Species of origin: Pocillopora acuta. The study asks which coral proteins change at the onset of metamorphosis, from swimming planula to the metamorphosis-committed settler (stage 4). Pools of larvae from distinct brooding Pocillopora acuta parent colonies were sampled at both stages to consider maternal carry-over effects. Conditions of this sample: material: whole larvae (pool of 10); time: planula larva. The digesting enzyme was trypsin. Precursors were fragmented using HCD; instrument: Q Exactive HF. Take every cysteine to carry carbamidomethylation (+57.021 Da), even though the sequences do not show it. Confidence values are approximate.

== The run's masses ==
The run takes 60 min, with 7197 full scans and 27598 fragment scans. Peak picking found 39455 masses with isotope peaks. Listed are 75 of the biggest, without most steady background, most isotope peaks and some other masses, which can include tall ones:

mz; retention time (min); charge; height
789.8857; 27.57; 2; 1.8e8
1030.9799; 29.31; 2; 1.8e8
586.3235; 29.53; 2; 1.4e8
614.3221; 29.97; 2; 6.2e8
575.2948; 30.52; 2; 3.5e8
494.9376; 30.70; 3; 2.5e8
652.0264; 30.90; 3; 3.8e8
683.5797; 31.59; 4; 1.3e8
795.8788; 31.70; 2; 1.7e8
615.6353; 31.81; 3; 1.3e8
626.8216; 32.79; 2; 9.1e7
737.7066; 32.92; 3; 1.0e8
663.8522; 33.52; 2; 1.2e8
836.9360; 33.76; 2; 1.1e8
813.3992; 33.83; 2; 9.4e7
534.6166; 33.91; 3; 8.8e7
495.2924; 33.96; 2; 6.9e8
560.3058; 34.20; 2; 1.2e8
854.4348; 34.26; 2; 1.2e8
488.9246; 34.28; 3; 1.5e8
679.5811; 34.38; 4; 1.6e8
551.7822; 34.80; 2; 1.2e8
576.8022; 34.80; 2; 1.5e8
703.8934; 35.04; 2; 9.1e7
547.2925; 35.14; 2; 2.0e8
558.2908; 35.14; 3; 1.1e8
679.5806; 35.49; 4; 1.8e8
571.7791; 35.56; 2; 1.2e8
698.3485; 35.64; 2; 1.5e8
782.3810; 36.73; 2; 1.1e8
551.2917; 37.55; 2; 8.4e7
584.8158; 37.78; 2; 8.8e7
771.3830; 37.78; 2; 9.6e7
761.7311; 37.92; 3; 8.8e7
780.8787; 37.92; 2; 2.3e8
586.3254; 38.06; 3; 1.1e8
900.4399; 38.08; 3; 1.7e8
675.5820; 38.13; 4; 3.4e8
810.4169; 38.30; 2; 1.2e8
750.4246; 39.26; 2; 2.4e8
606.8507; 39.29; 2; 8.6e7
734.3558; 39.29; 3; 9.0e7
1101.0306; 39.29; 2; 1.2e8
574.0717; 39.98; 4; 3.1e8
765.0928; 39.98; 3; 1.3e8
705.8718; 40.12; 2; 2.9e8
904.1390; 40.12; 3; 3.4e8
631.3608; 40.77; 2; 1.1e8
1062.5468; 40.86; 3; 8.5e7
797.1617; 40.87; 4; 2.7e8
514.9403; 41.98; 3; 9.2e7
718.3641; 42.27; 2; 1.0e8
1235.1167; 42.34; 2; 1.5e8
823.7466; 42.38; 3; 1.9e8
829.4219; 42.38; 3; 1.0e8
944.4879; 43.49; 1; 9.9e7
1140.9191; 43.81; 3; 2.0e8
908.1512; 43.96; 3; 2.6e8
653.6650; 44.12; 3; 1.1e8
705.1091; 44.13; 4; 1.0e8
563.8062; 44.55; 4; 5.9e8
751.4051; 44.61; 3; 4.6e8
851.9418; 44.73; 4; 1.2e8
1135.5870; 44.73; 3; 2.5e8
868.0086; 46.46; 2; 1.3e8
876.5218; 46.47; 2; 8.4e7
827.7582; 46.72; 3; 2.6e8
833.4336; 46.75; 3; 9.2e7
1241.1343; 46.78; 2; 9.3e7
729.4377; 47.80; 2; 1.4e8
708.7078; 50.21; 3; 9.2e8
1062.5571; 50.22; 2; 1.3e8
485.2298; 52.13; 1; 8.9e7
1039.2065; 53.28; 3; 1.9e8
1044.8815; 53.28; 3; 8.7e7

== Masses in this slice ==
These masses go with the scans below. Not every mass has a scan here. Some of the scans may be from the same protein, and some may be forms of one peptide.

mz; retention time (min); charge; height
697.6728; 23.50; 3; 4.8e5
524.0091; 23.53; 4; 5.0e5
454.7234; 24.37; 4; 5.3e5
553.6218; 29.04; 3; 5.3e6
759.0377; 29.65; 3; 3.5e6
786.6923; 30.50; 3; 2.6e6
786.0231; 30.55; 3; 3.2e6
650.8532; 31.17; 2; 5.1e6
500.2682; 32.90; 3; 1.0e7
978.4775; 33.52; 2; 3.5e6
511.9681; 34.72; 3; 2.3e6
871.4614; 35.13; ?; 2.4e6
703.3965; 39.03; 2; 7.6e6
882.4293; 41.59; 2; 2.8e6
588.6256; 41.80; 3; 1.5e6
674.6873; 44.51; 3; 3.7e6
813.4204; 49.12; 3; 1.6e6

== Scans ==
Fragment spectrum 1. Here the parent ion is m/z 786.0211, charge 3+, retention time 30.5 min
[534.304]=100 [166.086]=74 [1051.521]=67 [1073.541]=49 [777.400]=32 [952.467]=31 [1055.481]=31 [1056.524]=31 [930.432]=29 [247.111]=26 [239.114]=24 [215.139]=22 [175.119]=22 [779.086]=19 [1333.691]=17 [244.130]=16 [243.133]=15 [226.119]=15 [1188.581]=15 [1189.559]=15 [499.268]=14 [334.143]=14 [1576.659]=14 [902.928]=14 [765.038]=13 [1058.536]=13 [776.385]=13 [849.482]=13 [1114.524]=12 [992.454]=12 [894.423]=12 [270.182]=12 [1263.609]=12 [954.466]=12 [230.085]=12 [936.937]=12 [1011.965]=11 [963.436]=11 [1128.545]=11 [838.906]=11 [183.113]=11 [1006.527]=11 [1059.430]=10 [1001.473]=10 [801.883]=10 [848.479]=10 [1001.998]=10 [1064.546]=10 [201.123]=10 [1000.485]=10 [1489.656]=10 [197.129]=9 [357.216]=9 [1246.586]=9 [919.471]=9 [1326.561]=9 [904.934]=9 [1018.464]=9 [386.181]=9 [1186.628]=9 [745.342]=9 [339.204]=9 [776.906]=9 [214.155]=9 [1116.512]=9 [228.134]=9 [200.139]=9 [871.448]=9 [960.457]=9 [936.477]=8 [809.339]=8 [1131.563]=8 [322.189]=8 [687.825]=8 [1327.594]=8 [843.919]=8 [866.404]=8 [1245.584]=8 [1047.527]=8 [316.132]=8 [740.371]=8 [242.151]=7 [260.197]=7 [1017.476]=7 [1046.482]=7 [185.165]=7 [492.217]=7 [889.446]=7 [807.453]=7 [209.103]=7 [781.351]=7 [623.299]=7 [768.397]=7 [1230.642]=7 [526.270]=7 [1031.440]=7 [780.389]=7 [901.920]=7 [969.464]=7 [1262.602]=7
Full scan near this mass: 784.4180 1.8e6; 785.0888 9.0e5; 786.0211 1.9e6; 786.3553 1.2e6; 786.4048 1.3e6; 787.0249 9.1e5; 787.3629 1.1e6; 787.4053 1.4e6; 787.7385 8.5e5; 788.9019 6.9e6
Candidate sequences:
- VM[Oxidation]SYGAELDADHPGFTDPVYR (very strong)
Source protein: phenylalanine 4-monooxygenase (PMEA_00009840, A0AAU9WQJ1, Pocillopora meandrina)
Assignments:
m/z 175.119: y_1
m/z 534.304: y_4
m/z 954.466: y_8
m/z 1051.521: y_9
m/z 1188.581: y_10
m/z 687.825: y_12(2+)
m/z 745.342: y_13(2+)
m/z 801.883: y_14(2+)
m/z 866.404: y_15(2+)
m/z 901.920: y_16(2+)
m/z 930.432: y_17(2+)
m/z 1011.965: y_18(2+)
m/z 1055.481: y_19(2+)
m/z 247.111: b_2
m/z 334.143: b_3
m/z 1046.482: y_19-H2O(2+)
m/z 183.113: b_2-CH4SO
m/z 316.132: b_3-H2O
Probably co-isolated: DKLQGEMDQAIQEHEAVLM[Oxidation]R/3 at m/z 786.37, with b_2 244.130, b_3 357.216, y_7 871.448, y_8 1000.485, y_9 1128.545

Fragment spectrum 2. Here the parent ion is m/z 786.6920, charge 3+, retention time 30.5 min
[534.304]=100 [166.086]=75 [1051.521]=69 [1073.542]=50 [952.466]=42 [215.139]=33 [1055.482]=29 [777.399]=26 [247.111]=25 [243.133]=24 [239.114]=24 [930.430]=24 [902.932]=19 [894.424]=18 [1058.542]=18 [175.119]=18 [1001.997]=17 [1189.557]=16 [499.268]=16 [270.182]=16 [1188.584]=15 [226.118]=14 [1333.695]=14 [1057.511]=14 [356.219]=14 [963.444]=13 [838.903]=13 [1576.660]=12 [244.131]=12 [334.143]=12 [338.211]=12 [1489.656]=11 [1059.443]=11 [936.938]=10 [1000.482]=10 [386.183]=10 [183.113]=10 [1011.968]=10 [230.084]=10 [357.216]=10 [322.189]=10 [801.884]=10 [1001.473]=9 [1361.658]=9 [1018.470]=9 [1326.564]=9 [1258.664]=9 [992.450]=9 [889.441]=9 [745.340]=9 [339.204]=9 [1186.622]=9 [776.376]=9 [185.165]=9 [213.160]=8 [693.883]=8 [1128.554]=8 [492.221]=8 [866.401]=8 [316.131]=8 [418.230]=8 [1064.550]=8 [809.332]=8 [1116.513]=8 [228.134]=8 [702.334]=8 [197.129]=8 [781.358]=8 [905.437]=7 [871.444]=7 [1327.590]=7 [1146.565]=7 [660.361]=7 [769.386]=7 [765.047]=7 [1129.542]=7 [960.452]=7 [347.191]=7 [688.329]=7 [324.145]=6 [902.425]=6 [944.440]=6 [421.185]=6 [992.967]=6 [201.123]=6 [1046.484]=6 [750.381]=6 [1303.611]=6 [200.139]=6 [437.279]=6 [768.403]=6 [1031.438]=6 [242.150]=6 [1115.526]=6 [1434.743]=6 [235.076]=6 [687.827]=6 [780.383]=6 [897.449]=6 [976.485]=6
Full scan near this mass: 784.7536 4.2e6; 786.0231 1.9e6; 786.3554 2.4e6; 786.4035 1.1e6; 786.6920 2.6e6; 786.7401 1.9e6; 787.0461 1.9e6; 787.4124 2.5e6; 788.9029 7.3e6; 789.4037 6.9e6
Candidate sequences:
- VM[Oxidation]SYGAELDADHPGFTDPVYR isolated at M+2 (very strong)
Source protein: phenylalanine 4-monooxygenase (PMEA_00009840, A0AAU9WQJ1, Pocillopora meandrina)
Assignments:
m/z 175.119: y_1
m/z 534.304: y_4
m/z 750.381: y_6
m/z 897.449: y_7
m/z 1051.521: y_9
m/z 1188.584: y_10
m/z 1303.611: y_11
m/z 687.827: y_12(2+)
m/z 1489.656: y_13
m/z 745.340: y_13(2+)
m/z 801.884: y_14(2+)
m/z 866.401: y_15(2+)
m/z 930.430: y_17(2+)
m/z 1011.968: y_18(2+)
m/z 1055.482: y_19(2+)
m/z 247.111: b_2
m/z 334.143: b_3
m/z 1046.484: y_19-H2O(2+)
m/z 183.113: b_2-CH4SO
m/z 316.131: b_3-H2O
m/z 421.185: ADHP internal
m/z 688.329: y_12(2+) 13C

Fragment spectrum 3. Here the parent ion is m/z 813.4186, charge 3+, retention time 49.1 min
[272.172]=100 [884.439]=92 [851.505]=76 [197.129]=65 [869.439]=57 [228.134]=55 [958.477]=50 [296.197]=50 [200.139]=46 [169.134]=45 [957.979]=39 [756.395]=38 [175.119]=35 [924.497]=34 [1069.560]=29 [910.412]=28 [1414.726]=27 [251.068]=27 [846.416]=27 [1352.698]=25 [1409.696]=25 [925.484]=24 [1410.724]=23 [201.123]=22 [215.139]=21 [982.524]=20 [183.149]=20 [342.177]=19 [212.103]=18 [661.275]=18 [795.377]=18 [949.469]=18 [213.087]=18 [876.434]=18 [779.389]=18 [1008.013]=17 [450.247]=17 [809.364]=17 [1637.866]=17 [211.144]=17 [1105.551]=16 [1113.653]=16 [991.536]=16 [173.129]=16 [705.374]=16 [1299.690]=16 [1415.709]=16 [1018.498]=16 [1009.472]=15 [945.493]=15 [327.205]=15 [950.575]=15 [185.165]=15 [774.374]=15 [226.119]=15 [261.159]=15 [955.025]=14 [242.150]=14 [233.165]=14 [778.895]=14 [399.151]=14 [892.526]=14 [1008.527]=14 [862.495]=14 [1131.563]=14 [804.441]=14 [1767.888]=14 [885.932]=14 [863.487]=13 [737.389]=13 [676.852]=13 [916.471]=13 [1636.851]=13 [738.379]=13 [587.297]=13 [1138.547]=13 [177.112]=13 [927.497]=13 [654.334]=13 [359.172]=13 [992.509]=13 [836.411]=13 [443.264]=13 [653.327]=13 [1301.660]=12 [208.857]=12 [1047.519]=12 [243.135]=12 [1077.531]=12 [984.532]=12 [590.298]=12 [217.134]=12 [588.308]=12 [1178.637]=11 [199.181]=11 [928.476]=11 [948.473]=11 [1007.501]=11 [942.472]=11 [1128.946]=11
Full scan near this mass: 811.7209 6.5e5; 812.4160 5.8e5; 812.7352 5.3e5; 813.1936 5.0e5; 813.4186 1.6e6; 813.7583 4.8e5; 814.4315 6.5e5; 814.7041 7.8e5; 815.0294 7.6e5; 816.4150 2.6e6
Candidate sequences: not identified

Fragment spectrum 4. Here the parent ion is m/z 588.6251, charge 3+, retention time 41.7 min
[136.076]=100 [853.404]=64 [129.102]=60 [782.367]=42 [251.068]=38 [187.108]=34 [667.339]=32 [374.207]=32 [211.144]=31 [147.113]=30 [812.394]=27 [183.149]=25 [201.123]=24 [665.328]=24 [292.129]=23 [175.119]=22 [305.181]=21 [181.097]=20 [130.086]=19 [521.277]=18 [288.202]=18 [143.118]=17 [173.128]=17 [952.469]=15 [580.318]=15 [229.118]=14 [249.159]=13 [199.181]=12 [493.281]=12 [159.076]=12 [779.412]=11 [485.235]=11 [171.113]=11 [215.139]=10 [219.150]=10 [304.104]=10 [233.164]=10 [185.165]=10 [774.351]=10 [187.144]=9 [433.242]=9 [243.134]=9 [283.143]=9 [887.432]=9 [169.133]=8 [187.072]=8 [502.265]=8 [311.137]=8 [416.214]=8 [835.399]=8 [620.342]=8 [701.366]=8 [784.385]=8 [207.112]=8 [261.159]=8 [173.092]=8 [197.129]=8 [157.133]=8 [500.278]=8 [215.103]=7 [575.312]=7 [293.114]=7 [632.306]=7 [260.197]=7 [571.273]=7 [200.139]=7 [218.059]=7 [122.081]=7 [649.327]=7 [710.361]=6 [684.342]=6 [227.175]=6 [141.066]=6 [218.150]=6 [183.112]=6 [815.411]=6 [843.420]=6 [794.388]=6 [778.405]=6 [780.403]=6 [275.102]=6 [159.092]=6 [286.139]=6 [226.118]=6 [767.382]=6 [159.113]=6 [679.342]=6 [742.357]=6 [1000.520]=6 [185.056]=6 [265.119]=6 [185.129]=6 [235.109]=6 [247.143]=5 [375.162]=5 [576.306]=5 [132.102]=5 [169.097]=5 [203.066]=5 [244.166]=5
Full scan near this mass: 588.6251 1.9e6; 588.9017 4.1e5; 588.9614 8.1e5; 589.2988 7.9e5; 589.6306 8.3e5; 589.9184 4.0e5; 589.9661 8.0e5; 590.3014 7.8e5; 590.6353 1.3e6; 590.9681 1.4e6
Candidate sequences:
- YQPLYFVADSFQSAK (very strong)
Source protein: phenylalanine 4-monooxygenase (PMEA_00009840, A0AAU9WQJ1, Pocillopora meandrina)
Assignments:
m/z 147.113: y_1
m/z 218.150: y_2
m/z 305.181: y_3
m/z 433.242: y_4
m/z 667.339: y_6
m/z 782.367: y_7
m/z 853.404: y_8
m/z 952.469: y_9
m/z 292.129: b_2
m/z 502.265: b_4
m/z 665.328: b_5
m/z 812.394: b_6
m/z 129.102: y_1-H2O
m/z 130.086: y_1-NH3
m/z 200.139: y_2-H2O
m/z 201.123: y_2-NH3
m/z 416.214: y_4-NH3
m/z 649.327: y_6-H2O
m/z 835.399: y_8-H2O
m/z 679.342: y_12-H2O(2+)
m/z 275.102: b_2-NH3
m/z 485.235: b_4-NH3
m/z 794.388: b_6-H2O
m/z 286.139: VAD internal
m/z 374.207: PLY internal
m/z 521.277: PLYF internal
m/z 620.342: PLYFV internal
m/z 136.076: imm Y

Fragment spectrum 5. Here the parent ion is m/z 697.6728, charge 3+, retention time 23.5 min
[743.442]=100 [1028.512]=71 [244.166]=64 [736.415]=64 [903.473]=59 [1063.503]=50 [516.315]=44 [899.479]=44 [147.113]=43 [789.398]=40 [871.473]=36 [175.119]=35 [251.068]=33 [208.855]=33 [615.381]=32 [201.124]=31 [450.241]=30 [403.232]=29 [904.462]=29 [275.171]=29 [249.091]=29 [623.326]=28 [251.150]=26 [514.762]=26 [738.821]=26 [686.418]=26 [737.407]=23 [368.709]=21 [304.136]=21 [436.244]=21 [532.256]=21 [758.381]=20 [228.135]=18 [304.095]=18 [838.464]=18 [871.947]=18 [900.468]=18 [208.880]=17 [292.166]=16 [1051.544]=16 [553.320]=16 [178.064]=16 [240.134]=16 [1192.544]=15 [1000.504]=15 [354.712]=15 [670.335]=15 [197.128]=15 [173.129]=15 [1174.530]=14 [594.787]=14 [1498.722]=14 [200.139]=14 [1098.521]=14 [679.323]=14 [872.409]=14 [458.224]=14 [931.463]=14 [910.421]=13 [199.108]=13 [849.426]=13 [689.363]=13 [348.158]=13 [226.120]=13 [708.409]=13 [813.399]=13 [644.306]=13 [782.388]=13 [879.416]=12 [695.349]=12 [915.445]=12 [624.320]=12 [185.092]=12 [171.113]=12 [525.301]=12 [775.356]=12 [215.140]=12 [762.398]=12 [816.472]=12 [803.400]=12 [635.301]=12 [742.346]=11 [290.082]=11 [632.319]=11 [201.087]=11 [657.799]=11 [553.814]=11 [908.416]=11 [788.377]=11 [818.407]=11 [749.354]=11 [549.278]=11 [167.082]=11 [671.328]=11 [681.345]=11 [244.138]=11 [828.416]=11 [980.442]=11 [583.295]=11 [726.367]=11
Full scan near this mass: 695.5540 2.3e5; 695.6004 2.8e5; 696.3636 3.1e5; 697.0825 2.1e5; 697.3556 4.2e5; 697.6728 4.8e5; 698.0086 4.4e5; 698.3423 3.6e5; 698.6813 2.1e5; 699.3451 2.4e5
Candidate sequences:
- LHRDTLYECCGAVLQGAK (very strong)
Source protein: Ribosomal protein (PMEA_00023668, A0AAU9XGT3, Pocillopora meandrina)
Assignments:
m/z 147.113: y_1
m/z 275.171: y_3
m/z 403.232: y_4
m/z 516.315: y_5
m/z 615.381: y_6
m/z 686.418: y_7
m/z 743.442: y_8
m/z 903.473: y_9
m/z 1063.503: y_10
m/z 532.256: y_10(2+)
m/z 1192.544: y_11
m/z 251.150: b_2
m/z 623.326: b_5
m/z 736.415: b_6
m/z 368.709: b_6(2+)
m/z 899.479: b_7
m/z 450.241: b_7(2+)
m/z 1028.512: b_8
m/z 514.762: b_8(2+)
m/z 738.821: b_12(2+)
m/z 200.139: y_2-H2O
m/z 201.124: y_2-NH3
m/z 1174.530: y_11-H2O
m/z 171.113: AV internal
m/z 197.128: TL-H2O internal
m/z 215.140: TL internal
m/z 228.135: GAV internal
m/z 290.082: EC internal

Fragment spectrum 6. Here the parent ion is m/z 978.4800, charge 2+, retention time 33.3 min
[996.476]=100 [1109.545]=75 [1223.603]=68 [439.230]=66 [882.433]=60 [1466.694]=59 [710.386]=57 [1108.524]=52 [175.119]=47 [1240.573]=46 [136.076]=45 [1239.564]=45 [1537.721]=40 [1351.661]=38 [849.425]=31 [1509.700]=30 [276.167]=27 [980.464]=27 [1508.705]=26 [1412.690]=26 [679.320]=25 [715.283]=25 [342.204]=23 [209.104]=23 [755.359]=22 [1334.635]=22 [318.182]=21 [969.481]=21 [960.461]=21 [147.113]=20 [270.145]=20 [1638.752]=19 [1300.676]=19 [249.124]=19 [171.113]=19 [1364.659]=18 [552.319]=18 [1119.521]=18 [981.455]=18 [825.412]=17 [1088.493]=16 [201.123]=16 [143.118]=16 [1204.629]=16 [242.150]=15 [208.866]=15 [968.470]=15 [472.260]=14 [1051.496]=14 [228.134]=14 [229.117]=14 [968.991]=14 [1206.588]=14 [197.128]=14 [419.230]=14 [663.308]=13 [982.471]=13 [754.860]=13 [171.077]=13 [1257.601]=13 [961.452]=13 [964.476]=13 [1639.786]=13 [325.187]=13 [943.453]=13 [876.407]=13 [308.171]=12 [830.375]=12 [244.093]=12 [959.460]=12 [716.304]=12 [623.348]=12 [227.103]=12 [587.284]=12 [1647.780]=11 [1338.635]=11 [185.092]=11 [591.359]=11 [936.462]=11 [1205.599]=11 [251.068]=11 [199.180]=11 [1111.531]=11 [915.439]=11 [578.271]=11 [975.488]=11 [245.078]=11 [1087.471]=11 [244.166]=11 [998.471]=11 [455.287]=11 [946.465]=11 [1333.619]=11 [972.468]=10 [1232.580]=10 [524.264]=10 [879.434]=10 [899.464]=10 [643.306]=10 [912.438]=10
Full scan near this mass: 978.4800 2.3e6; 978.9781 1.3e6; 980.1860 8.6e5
Candidate sequences:
- GLFTADQNLNGDSAIYTR (very strong)
Source protein: Protein DD3-3 (pdam_00003548, A0A3M6V8M6, Pocillopora damicornis)
Assignments:
m/z 175.119: y_1
m/z 276.167: y_2
m/z 439.230: y_3
m/z 552.319: y_4
m/z 623.348: y_5
m/z 710.386: y_6
m/z 825.412: y_7
m/z 882.433: y_8
m/z 996.476: y_9
m/z 1223.603: y_11
m/z 1351.661: y_12
m/z 1466.694: y_13
m/z 1537.721: y_14
m/z 171.113: b_2
m/z 318.182: b_3
m/z 419.230: b_4
m/z 1205.599: y_11-H2O
m/z 1206.588: y_11-NH3
m/z 1334.635: y_12-NH3
m/z 472.260: b_5-H2O
m/z 587.284: b_6-H2O
m/z 830.375: b_8-NH3
m/z 943.453: b_9-NH3
m/z 143.118: a_2
m/z 969.481: p-H2O(2+)
m/z 228.134: NL internal
m/z 244.093: DQ internal
m/z 249.124: FT internal
m/z 136.076: imm Y

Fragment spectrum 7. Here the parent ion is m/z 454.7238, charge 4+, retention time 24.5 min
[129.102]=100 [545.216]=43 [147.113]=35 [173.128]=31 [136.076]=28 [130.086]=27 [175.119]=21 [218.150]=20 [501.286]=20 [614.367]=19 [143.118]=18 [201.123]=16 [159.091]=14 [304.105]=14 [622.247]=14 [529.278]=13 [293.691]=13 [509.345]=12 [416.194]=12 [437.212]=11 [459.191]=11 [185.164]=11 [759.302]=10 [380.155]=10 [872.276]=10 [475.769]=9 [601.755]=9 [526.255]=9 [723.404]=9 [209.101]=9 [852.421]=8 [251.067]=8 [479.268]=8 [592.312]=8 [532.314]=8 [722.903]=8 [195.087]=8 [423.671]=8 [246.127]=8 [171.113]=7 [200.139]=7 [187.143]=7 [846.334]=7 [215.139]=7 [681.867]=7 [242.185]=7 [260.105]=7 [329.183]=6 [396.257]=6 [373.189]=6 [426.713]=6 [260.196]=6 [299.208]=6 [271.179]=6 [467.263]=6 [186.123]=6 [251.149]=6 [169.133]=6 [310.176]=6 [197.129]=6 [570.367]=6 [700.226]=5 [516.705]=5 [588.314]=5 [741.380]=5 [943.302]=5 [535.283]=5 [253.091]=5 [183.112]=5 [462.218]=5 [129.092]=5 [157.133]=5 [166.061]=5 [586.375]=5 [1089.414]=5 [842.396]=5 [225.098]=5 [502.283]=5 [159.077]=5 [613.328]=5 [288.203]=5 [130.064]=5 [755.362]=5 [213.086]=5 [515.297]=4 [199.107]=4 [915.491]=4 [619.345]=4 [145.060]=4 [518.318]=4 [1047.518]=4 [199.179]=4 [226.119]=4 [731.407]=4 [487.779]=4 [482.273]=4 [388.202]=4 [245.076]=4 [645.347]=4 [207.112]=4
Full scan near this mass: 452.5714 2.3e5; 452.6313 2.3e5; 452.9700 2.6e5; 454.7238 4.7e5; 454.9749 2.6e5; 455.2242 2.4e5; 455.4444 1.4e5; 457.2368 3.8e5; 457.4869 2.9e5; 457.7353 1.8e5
Candidate sequences:
- LKVCILGDASHCDEAK (very strong)
Source protein: Ribosomal protein (PMEA_00023668, A0AAU9XGT3, Pocillopora meandrina)
Assignments:
m/z 147.113: y_1
m/z 218.150: y_2
m/z 462.218: y_4
m/z 622.247: y_5
m/z 759.302: y_6
m/z 380.155: y_6(2+)
m/z 846.334: y_7
m/z 423.671: y_7(2+)
m/z 459.191: y_8(2+)
m/z 516.705: y_9(2+)
m/z 1089.414: y_10
m/z 545.216: y_10(2+)
m/z 601.755: y_11(2+)
m/z 242.185: b_2
m/z 501.286: b_4
m/z 251.149: b_4(2+)
m/z 614.367: b_5
m/z 129.102: y_1-H2O
m/z 130.086: y_1-NH3
m/z 200.139: y_2-H2O
m/z 201.123: y_2-NH3
m/z 329.183: y_3-H2O
m/z 586.375: a_5
m/z 373.189: VCI internal
m/z 388.202: KVC internal

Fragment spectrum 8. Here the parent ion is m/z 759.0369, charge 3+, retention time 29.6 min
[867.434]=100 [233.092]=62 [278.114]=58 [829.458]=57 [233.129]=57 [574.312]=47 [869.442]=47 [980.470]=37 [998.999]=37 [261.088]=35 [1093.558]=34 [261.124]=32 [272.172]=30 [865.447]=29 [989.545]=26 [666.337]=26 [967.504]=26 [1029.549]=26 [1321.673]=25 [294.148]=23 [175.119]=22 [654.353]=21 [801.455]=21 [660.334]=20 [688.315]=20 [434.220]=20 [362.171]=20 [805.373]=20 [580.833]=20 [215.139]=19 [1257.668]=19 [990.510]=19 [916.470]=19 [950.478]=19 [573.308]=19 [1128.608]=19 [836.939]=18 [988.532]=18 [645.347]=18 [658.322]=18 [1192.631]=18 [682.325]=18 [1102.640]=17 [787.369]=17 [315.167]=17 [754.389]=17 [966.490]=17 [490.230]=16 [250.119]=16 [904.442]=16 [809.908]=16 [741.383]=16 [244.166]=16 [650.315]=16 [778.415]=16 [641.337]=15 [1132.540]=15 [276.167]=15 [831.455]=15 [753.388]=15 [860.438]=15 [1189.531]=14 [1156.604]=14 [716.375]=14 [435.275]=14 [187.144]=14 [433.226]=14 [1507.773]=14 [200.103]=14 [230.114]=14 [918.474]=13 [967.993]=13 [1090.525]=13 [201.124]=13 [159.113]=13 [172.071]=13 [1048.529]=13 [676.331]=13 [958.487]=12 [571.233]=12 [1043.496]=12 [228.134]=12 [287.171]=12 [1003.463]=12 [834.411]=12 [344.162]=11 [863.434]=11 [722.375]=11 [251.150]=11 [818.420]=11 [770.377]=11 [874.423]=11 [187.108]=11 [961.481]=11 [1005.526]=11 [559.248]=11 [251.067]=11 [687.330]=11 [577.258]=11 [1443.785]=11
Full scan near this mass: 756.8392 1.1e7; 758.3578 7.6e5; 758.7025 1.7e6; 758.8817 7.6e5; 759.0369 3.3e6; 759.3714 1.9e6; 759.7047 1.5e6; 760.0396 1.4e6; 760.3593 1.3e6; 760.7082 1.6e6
Candidate sequences:
- YNPYTQSVEVLDSKDQIM[Oxidation]K isolated at M+1 (very strong)
Source protein: phenylalanine 4-monooxygenase (PMEA_00009840, A0AAU9WQJ1, Pocillopora meandrina)
Assignments:
m/z 294.148: y_2
m/z 650.315: y_5
m/z 778.415: y_6
m/z 865.447: y_7
m/z 433.226: y_7(2+)
m/z 980.470: y_8
m/z 1093.558: y_9
m/z 1192.631: y_10
m/z 1321.673: y_11
m/z 1507.773: y_13
m/z 754.389: y_13(2+)
m/z 818.420: y_14(2+)
m/z 950.478: y_16(2+)
m/z 998.999: y_17(2+)
m/z 666.337: y_17(3+)
m/z 278.114: b_2
m/z 916.470: y_8-CH4SO
m/z 1257.668: y_11-CH4SO
m/z 809.908: y_14-NH3(2+)
m/z 860.438: y_15-NH3(2+)
m/z 918.474: y_16-CH4SO(2+)
m/z 261.088: b_2-NH3
m/z 250.119: a_2
m/z 315.167: QSV internal
m/z 344.162: PYT-H2O internal
m/z 362.171: PYT internal
m/z 490.230: PYTQ internal
m/z 676.331: PYTQSV internal

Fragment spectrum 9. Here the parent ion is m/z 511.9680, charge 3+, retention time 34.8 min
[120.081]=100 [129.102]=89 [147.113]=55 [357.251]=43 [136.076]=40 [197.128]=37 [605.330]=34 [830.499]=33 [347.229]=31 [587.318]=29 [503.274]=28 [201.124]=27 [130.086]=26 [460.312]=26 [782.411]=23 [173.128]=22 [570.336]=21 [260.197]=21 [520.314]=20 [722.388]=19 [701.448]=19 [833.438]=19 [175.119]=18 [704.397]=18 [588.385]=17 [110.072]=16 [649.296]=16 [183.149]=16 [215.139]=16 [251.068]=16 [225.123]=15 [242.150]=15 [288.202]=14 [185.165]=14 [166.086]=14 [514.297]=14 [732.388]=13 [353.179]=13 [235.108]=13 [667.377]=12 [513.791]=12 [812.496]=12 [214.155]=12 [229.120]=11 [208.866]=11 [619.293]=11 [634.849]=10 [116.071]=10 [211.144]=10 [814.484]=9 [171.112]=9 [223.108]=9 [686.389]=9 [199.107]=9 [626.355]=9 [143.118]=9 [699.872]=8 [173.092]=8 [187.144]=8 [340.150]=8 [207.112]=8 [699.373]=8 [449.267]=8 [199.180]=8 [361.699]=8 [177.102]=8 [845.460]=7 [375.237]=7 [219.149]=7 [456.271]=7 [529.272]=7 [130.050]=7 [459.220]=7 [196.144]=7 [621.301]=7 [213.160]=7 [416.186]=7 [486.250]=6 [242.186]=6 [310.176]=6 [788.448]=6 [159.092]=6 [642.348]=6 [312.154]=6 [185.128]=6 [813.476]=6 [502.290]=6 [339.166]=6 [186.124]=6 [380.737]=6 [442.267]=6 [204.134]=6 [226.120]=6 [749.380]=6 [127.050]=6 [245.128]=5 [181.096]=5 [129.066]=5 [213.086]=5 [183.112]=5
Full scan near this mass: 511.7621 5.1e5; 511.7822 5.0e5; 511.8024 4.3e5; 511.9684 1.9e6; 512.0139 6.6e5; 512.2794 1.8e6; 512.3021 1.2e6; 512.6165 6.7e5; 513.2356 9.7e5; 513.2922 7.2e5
Candidate sequences:
- KFVETVELQISLK (very strong)
Source protein: Ribosomal protein (PMEA_00023668, A0AAU9XGT3, Pocillopora meandrina)
Assignments:
m/z 147.113: y_1
m/z 260.197: y_2
m/z 347.229: y_3
m/z 460.312: y_4
m/z 830.499: y_7
m/z 375.237: b_3
m/z 605.330: b_5
m/z 704.397: b_6
m/z 833.438: b_7
m/z 129.102: y_1-H2O
m/z 130.086: y_1-NH3
m/z 242.186: y_2-H2O
m/z 813.476: y_7-NH3
m/z 587.318: b_5-H2O
m/z 686.389: b_6-H2O
m/z 442.267: LQIS internal
m/z 120.081: imm F

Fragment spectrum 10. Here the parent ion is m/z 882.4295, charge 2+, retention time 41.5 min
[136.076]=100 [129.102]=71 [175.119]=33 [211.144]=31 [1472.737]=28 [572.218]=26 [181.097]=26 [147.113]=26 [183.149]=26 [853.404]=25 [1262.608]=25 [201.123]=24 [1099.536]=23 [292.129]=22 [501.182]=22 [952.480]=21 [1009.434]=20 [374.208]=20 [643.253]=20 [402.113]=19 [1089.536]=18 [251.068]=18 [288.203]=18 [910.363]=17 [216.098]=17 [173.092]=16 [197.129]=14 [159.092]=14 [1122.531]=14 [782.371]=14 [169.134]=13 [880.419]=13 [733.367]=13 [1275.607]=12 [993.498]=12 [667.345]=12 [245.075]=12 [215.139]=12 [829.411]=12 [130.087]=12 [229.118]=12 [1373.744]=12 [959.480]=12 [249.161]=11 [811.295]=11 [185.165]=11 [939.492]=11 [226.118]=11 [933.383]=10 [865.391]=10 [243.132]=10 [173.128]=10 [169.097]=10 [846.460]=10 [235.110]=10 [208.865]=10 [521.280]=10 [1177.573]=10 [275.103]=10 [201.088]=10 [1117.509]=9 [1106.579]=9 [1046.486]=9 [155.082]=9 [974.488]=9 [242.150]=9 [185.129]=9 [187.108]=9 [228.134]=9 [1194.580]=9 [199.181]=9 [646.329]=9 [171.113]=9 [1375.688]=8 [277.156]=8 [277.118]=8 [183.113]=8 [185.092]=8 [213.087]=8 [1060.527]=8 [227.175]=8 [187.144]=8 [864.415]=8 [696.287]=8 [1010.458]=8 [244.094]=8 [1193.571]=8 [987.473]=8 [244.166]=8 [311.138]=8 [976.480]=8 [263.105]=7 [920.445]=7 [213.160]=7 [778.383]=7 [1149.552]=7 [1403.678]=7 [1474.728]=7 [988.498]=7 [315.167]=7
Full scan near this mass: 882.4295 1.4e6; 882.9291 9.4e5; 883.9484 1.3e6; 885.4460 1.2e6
The same neutral mass as scan 4, in a different charge state and at about the same time. Recurring here: scan 4's b_2, y_1, y_6, y_7, y_8 and y_9.
Candidate sequences:
- YQPLYFVADSFQSAK (strong)
Source protein: phenylalanine 4-monooxygenase (PMEA_00009840, A0AAU9WQJ1, Pocillopora meandrina)
Assignments:
m/z 147.113: y_1
m/z 667.345: y_6
m/z 782.371: y_7
m/z 853.404: y_8
m/z 952.480: y_9
m/z 1099.536: y_10
m/z 1262.608: y_11
m/z 1375.688: y_12
m/z 1472.737: y_13
m/z 292.129: b_2
m/z 129.102: y_1-H2O
m/z 130.087: y_1-NH3
m/z 201.123: y_2-NH3
m/z 275.103: b_2-NH3
m/z 374.208: PLY internal
m/z 521.280: PLYF internal
m/z 136.076: imm Y
Probably co-isolated: YTEHSTVDLAQQWDQLDQLAMR/3 at m/z 883.42, with y_1 175.119, y_6 733.367, b_9 1046.486, y_9 1089.536, b_10 1117.509, y_10 1275.607, y_11 1403.678

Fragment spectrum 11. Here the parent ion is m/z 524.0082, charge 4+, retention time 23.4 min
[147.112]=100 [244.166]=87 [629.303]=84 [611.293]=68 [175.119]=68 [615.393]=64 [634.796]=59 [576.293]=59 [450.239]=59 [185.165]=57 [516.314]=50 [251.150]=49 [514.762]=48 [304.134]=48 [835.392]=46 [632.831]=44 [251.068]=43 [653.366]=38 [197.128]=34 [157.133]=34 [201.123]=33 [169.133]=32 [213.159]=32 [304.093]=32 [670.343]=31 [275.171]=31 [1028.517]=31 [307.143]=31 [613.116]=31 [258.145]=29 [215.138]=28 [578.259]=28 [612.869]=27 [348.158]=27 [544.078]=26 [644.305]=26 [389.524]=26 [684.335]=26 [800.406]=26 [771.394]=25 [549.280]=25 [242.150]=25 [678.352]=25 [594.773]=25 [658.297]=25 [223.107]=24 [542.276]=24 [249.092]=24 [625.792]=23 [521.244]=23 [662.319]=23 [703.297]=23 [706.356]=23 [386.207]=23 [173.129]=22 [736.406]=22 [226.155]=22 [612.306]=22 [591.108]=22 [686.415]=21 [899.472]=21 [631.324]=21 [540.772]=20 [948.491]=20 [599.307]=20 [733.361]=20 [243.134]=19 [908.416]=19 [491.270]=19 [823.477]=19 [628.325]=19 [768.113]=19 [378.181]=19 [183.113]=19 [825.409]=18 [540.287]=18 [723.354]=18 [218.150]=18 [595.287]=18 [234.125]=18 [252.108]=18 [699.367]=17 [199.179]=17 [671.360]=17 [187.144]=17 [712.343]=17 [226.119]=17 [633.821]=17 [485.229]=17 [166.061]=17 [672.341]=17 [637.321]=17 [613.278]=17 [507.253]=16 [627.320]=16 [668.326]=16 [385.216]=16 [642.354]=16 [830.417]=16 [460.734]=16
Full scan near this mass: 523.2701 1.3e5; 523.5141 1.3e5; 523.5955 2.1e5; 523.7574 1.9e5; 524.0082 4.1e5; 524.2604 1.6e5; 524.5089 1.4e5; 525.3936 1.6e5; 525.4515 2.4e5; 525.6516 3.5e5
Candidate sequences:
- LHRDTLYECCGAVLQGAK isolated at M+2 (very strong)
Source protein: Ribosomal protein (PMEA_00023668, A0AAU9XGT3, Pocillopora meandrina)
Assignments:
m/z 147.112: y_1
m/z 218.150: y_2
m/z 275.171: y_3
m/z 516.314: y_5
m/z 615.393: y_6
m/z 686.415: y_7
m/z 251.150: b_2
m/z 736.406: b_6
m/z 899.472: b_7
m/z 450.239: b_7(2+)
m/z 1028.517: b_8
m/z 514.762: b_8(2+)
m/z 594.773: b_9(2+)
m/z 703.297: b_11(2+)
m/z 201.123: y_2-NH3
m/z 258.145: y_3-NH3
m/z 385.216: y_4-H2O
m/z 386.207: y_4-NH3

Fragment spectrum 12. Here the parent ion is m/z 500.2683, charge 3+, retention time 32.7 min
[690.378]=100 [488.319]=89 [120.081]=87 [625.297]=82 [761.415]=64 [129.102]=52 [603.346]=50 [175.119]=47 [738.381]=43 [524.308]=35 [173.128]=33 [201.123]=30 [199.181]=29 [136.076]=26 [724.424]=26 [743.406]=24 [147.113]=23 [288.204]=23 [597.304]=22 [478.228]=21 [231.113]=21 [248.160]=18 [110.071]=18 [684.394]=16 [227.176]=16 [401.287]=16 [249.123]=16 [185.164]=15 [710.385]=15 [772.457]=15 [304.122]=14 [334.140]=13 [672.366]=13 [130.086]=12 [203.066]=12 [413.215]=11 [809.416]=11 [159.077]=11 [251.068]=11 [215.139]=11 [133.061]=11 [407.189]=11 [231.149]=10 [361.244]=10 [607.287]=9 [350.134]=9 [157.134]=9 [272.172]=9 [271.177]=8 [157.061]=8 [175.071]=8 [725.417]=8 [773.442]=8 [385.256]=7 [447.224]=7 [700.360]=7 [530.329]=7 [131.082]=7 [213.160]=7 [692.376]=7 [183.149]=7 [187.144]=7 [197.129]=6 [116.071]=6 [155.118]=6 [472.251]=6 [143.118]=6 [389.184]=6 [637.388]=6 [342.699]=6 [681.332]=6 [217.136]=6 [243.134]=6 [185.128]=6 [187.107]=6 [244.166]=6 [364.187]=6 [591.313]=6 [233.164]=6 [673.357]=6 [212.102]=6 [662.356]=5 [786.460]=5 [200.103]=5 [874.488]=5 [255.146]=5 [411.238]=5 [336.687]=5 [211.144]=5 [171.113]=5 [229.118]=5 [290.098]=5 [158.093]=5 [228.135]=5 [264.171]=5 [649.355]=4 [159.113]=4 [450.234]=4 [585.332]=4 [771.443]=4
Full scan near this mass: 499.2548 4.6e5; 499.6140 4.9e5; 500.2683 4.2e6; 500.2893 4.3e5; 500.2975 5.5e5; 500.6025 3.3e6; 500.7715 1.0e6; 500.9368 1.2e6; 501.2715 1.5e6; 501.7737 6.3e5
Candidate sequences:
- KYDAFLASDSLIR (very strong)
Source protein: Ribosomal protein (PMEA_00023668, A0AAU9XGT3, Pocillopora meandrina)
Assignments:
m/z 175.119: y_1
m/z 288.204: y_2
m/z 401.287: y_3
m/z 488.319: y_4
m/z 603.346: y_5
m/z 690.378: y_6
m/z 761.415: y_7
m/z 407.189: b_3
m/z 478.228: b_4
m/z 625.297: b_5
m/z 738.381: b_6
m/z 809.416: b_7
m/z 158.093: y_1-NH3
m/z 271.177: y_2-NH3
m/z 585.332: y_5-H2O
m/z 672.366: y_6-H2O
m/z 673.357: y_6-NH3
m/z 336.687: y_6-H2O(2+)
m/z 743.406: y_7-H2O
m/z 389.184: b_3-H2O
m/z 607.287: b_5-H2O
m/z 264.171: a_2
m/z 450.234: a_4
m/z 597.304: a_5
m/z 710.385: a_6
m/z 131.082: AS-CO internal
m/z 157.134: LA-CO internal
m/z 159.077: AS internal
m/z 173.128: SL-CO internal
m/z 175.071: SD-CO internal
m/z 185.128: LA internal
m/z 199.181: LI-CO internal
m/z 201.123: SL internal
m/z 203.066: SD internal
m/z 227.176: LI internal
m/z 290.098: SDS internal
m/z 334.140: DAF internal
m/z 350.134: YDA internal
m/z 447.224: DAFL internal
m/z 120.081: imm F
m/z 136.076: imm Y

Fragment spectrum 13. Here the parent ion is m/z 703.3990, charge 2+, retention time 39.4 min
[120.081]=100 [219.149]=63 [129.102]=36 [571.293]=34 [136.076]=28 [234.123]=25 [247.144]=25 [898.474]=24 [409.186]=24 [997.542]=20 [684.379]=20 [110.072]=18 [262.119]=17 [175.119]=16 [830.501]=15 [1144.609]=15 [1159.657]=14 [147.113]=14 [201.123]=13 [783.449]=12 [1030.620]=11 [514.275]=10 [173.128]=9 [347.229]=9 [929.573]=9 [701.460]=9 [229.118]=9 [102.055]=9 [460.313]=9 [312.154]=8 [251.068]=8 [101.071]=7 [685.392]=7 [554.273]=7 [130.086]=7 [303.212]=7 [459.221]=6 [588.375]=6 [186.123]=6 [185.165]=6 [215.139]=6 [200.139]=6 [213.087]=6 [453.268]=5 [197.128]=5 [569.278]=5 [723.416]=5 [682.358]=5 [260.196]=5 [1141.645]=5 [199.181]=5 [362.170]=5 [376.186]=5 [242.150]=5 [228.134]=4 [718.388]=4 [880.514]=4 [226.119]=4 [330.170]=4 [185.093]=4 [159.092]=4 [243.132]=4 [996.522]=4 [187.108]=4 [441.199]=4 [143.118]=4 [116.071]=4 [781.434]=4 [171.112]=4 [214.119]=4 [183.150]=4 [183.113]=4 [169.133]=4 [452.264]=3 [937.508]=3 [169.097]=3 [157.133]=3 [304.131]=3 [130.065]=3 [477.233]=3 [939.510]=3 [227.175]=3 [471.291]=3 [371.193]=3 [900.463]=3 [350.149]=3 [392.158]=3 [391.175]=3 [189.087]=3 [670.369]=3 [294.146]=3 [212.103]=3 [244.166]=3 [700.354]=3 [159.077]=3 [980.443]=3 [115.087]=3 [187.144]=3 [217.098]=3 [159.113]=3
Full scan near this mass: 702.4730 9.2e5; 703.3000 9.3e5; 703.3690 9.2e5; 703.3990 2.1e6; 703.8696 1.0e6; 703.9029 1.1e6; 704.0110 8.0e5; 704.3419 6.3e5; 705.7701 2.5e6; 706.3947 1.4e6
Against scan 9, the neutral mass is about 128.10 Da lighter. The peaks in common include that scan's y_1, y_2, y_3, y_4 and y_7. Moved by the same mass: scan 9's b_3 to 247.144 (b_2 here), b_5 to 477.233 (b_4 here).
Candidate sequences:
- FVETVELQISLK (very strong)
Source protein: Ribosomal protein (PMEA_00023668, A0AAU9XGT3, Pocillopora meandrina)
Assignments:
m/z 147.113: y_1
m/z 260.196: y_2
m/z 347.229: y_3
m/z 460.313: y_4
m/z 588.375: y_5
m/z 701.460: y_6
m/z 830.501: y_7
m/z 929.573: y_8
m/z 1030.620: y_9
m/z 1159.657: y_10
m/z 247.144: b_2
m/z 376.186: b_3
m/z 477.233: b_4
m/z 129.102: y_1-H2O
m/z 130.086: y_1-NH3
m/z 1141.645: y_10-H2O
m/z 459.221: b_4-H2O
m/z 219.149: a_2
m/z 371.193: ELQ internal
m/z 101.071: imm Q
m/z 102.055: imm E
m/z 120.081: imm F
Probably co-isolated: NFFVDVLGPNQR/2 at m/z 703.36, with y_1 175.119, b_2 262.119, b_3 409.186, y_4 514.275, y_5 571.293, y_6 684.379, y_7 783.449, y_8 898.474, y_9 997.542, y_10 1144.609

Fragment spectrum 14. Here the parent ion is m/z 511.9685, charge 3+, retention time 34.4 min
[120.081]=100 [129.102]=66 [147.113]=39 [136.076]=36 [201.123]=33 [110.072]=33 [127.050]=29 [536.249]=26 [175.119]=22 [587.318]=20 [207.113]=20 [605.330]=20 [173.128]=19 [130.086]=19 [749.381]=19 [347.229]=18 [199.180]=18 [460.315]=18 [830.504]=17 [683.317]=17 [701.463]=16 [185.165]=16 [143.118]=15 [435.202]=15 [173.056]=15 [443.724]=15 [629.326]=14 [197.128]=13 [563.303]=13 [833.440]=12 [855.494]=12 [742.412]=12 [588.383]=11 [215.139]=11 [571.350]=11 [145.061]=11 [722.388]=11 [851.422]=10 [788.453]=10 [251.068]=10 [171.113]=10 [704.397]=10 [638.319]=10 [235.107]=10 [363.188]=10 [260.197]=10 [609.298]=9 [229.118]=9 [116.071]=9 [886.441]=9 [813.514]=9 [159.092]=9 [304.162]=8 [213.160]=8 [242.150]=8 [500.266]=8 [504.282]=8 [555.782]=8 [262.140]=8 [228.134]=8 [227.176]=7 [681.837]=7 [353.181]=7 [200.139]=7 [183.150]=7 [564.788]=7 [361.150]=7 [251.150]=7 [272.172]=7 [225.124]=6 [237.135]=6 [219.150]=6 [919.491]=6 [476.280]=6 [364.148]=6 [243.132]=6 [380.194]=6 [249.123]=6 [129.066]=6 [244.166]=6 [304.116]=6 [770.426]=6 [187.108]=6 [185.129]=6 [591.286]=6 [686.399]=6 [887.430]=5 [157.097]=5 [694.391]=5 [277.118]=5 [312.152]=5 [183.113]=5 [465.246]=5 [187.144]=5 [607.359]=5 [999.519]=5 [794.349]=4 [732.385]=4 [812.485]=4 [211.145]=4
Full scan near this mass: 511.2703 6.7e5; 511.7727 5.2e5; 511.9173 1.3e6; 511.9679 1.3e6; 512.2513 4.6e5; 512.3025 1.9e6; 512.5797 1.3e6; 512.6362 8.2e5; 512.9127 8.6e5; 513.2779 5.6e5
The same precursor as scan 9 and at about the same time. Recurring here: scan 9's b_5, b_6, b_7, y_1, y_2, y_3, y_4 and y_7.
Candidate sequences:
- KFVETVELQISLK (very strong)
Source protein: Ribosomal protein (PMEA_00023668, A0AAU9XGT3, Pocillopora meandrina)
Assignments:
m/z 147.113: y_1
m/z 260.197: y_2
m/z 347.229: y_3
m/z 460.315: y_4
m/z 701.463: y_6
m/z 830.504: y_7
m/z 504.282: b_4
m/z 605.330: b_5
m/z 704.397: b_6
m/z 833.440: b_7
m/z 694.391: b_12(2+)
m/z 129.102: y_1-H2O
m/z 130.086: y_1-NH3
m/z 571.350: y_5-NH3
m/z 812.485: y_7-H2O
m/z 587.318: b_5-H2O
m/z 120.081: imm F
Probably co-isolated: GDSFELHWSITDK/3 at m/z 512.24, with b_2 173.056, y_2 262.140, y_3 363.188, y_5 563.303, y_6 749.381, y_7 886.441

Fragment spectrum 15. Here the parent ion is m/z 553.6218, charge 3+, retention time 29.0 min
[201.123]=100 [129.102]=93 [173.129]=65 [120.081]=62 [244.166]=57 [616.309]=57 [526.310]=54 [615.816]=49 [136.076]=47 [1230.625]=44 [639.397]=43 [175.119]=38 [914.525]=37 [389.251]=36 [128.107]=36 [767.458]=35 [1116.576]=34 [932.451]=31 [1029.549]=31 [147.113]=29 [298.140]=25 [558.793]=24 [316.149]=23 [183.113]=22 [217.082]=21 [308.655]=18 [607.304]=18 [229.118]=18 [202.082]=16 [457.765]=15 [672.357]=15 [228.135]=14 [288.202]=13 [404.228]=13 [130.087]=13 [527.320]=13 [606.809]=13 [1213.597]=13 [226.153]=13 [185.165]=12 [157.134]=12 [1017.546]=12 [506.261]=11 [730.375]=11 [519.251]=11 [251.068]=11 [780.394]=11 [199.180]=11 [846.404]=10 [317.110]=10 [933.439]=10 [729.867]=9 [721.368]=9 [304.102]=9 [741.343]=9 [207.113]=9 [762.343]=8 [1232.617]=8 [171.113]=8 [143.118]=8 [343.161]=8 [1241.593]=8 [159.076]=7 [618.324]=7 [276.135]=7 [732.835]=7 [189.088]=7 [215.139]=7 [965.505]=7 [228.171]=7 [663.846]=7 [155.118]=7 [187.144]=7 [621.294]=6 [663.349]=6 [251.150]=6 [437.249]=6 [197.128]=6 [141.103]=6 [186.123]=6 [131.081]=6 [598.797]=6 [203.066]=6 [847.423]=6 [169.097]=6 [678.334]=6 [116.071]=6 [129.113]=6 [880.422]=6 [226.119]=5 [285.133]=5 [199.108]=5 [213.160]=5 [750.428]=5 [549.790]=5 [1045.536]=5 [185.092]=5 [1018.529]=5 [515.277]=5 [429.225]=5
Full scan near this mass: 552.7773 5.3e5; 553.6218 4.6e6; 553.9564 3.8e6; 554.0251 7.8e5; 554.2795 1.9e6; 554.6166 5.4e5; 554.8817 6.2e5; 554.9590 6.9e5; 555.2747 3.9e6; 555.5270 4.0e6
Candidate sequences:
- VTDINSDFQLHTIR (very strong)
Source protein: Protein DD3-3 (pdam_00003548, A0A3M6V8M6, Pocillopora damicornis)
Assignments:
m/z 175.119: y_1
m/z 288.202: y_2
m/z 389.251: y_3
m/z 526.310: y_4
m/z 639.397: y_5
m/z 767.458: y_6
m/z 914.525: y_7
m/z 457.765: y_7(2+)
m/z 1029.549: y_8
m/z 515.277: y_8(2+)
m/z 1116.576: y_9
m/z 558.793: y_9(2+)
m/z 1230.625: y_10
m/z 615.816: y_10(2+)
m/z 672.357: y_11(2+)
m/z 729.867: y_12(2+)
m/z 780.394: y_13(2+)
m/z 201.123: b_2
m/z 316.149: b_3
m/z 186.123: y_3-H2O(2+)
m/z 750.428: y_6-NH3
m/z 549.790: y_9-H2O(2+)
m/z 1213.597: y_10-NH3
m/z 606.809: y_10-H2O(2+)
m/z 607.304: y_10-NH3(2+)
m/z 663.349: y_11-H2O(2+)
m/z 663.846: y_11-NH3(2+)
m/z 183.113: b_2-H2O
m/z 298.140: b_3-H2O
m/z 173.129: a_2
m/z 187.144: TI-CO internal
m/z 189.088: TD-CO internal
m/z 197.128: TI-H2O internal
m/z 202.082: NS internal
m/z 203.066: SD internal
m/z 215.139: TI internal
m/z 217.082: TD internal
m/z 228.135: IN internal
m/z 229.118: DI internal
m/z 251.150: LH internal
m/z 276.135: FQ internal
m/z 317.110: NSD internal
m/z 343.161: DIN internal
m/z 120.081: imm F
m/z 129.113: imm R
m/z 730.375: y_12(2+) 13C

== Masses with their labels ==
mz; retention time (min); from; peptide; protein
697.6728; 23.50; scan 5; LHRDTLYECCGAVLQGAK; Ribosomal protein (A0AAU9XGT3)
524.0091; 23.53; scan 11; LHRDTLYECCGAVLQGAK isolated at M+2; Ribosomal protein (A0AAU9XGT3)
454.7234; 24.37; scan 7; LKVCILGDASHCDEAK; Ribosomal protein (A0AAU9XGT3)
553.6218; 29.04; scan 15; VTDINSDFQLHTIR; Protein DD3-3 (A0A3M6V8M6)
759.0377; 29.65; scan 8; YNPYTQSVEVLDSKDQIM[Oxidation]K isolated at M+1; phenylalanine 4-monooxygenase (A0AAU9WQJ1)
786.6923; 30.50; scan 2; VM[Oxidation]SYGAELDADHPGFTDPVYR isolated at M+2; phenylalanine 4-monooxygenase (A0AAU9WQJ1)
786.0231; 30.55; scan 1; VM[Oxidation]SYGAELDADHPGFTDPVYR; phenylalanine 4-monooxygenase (A0AAU9WQJ1)
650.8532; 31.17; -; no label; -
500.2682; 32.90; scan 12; KYDAFLASDSLIR; Ribosomal protein (A0AAU9XGT3)
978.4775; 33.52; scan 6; GLFTADQNLNGDSAIYTR; Protein DD3-3 (A0A3M6V8M6)
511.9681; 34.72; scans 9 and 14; KFVETVELQISLK; Ribosomal protein (A0AAU9XGT3)
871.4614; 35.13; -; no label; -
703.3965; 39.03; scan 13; FVETVELQISLK; Ribosomal protein (A0AAU9XGT3)
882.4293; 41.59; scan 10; YQPLYFVADSFQSAK; phenylalanine 4-monooxygenase (A0AAU9WQJ1)
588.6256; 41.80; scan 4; YQPLYFVADSFQSAK; phenylalanine 4-monooxygenase (A0AAU9WQJ1)
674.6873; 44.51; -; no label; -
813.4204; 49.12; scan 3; no label; -

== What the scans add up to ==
- Scans 1, 2, 4, 8 and 10: 3 peptides of phenylalanine 4-monooxygenase (PMEA_00009840, A0AAU9WQJ1, Pocillopora meandrina). These scans cover residues 148-168, 395-409 and 427-445 of its 465 residues.
- Scans 5, 7, 9, 11, 12, 13 and 14: 5 peptides of Ribosomal protein (PMEA_00023668, A0AAU9XGT3, Pocillopora meandrina). These scans cover residues 10-27, 32-44, 68-83 and 111-123 of its 222 residues.
- Scans 6 and 15: 2 peptides of Protein DD3-3 (pdam_00003548, A0A3M6V8M6, Pocillopora damicornis). These scans cover residues 546-559 and 603-620 of its 1270 residues.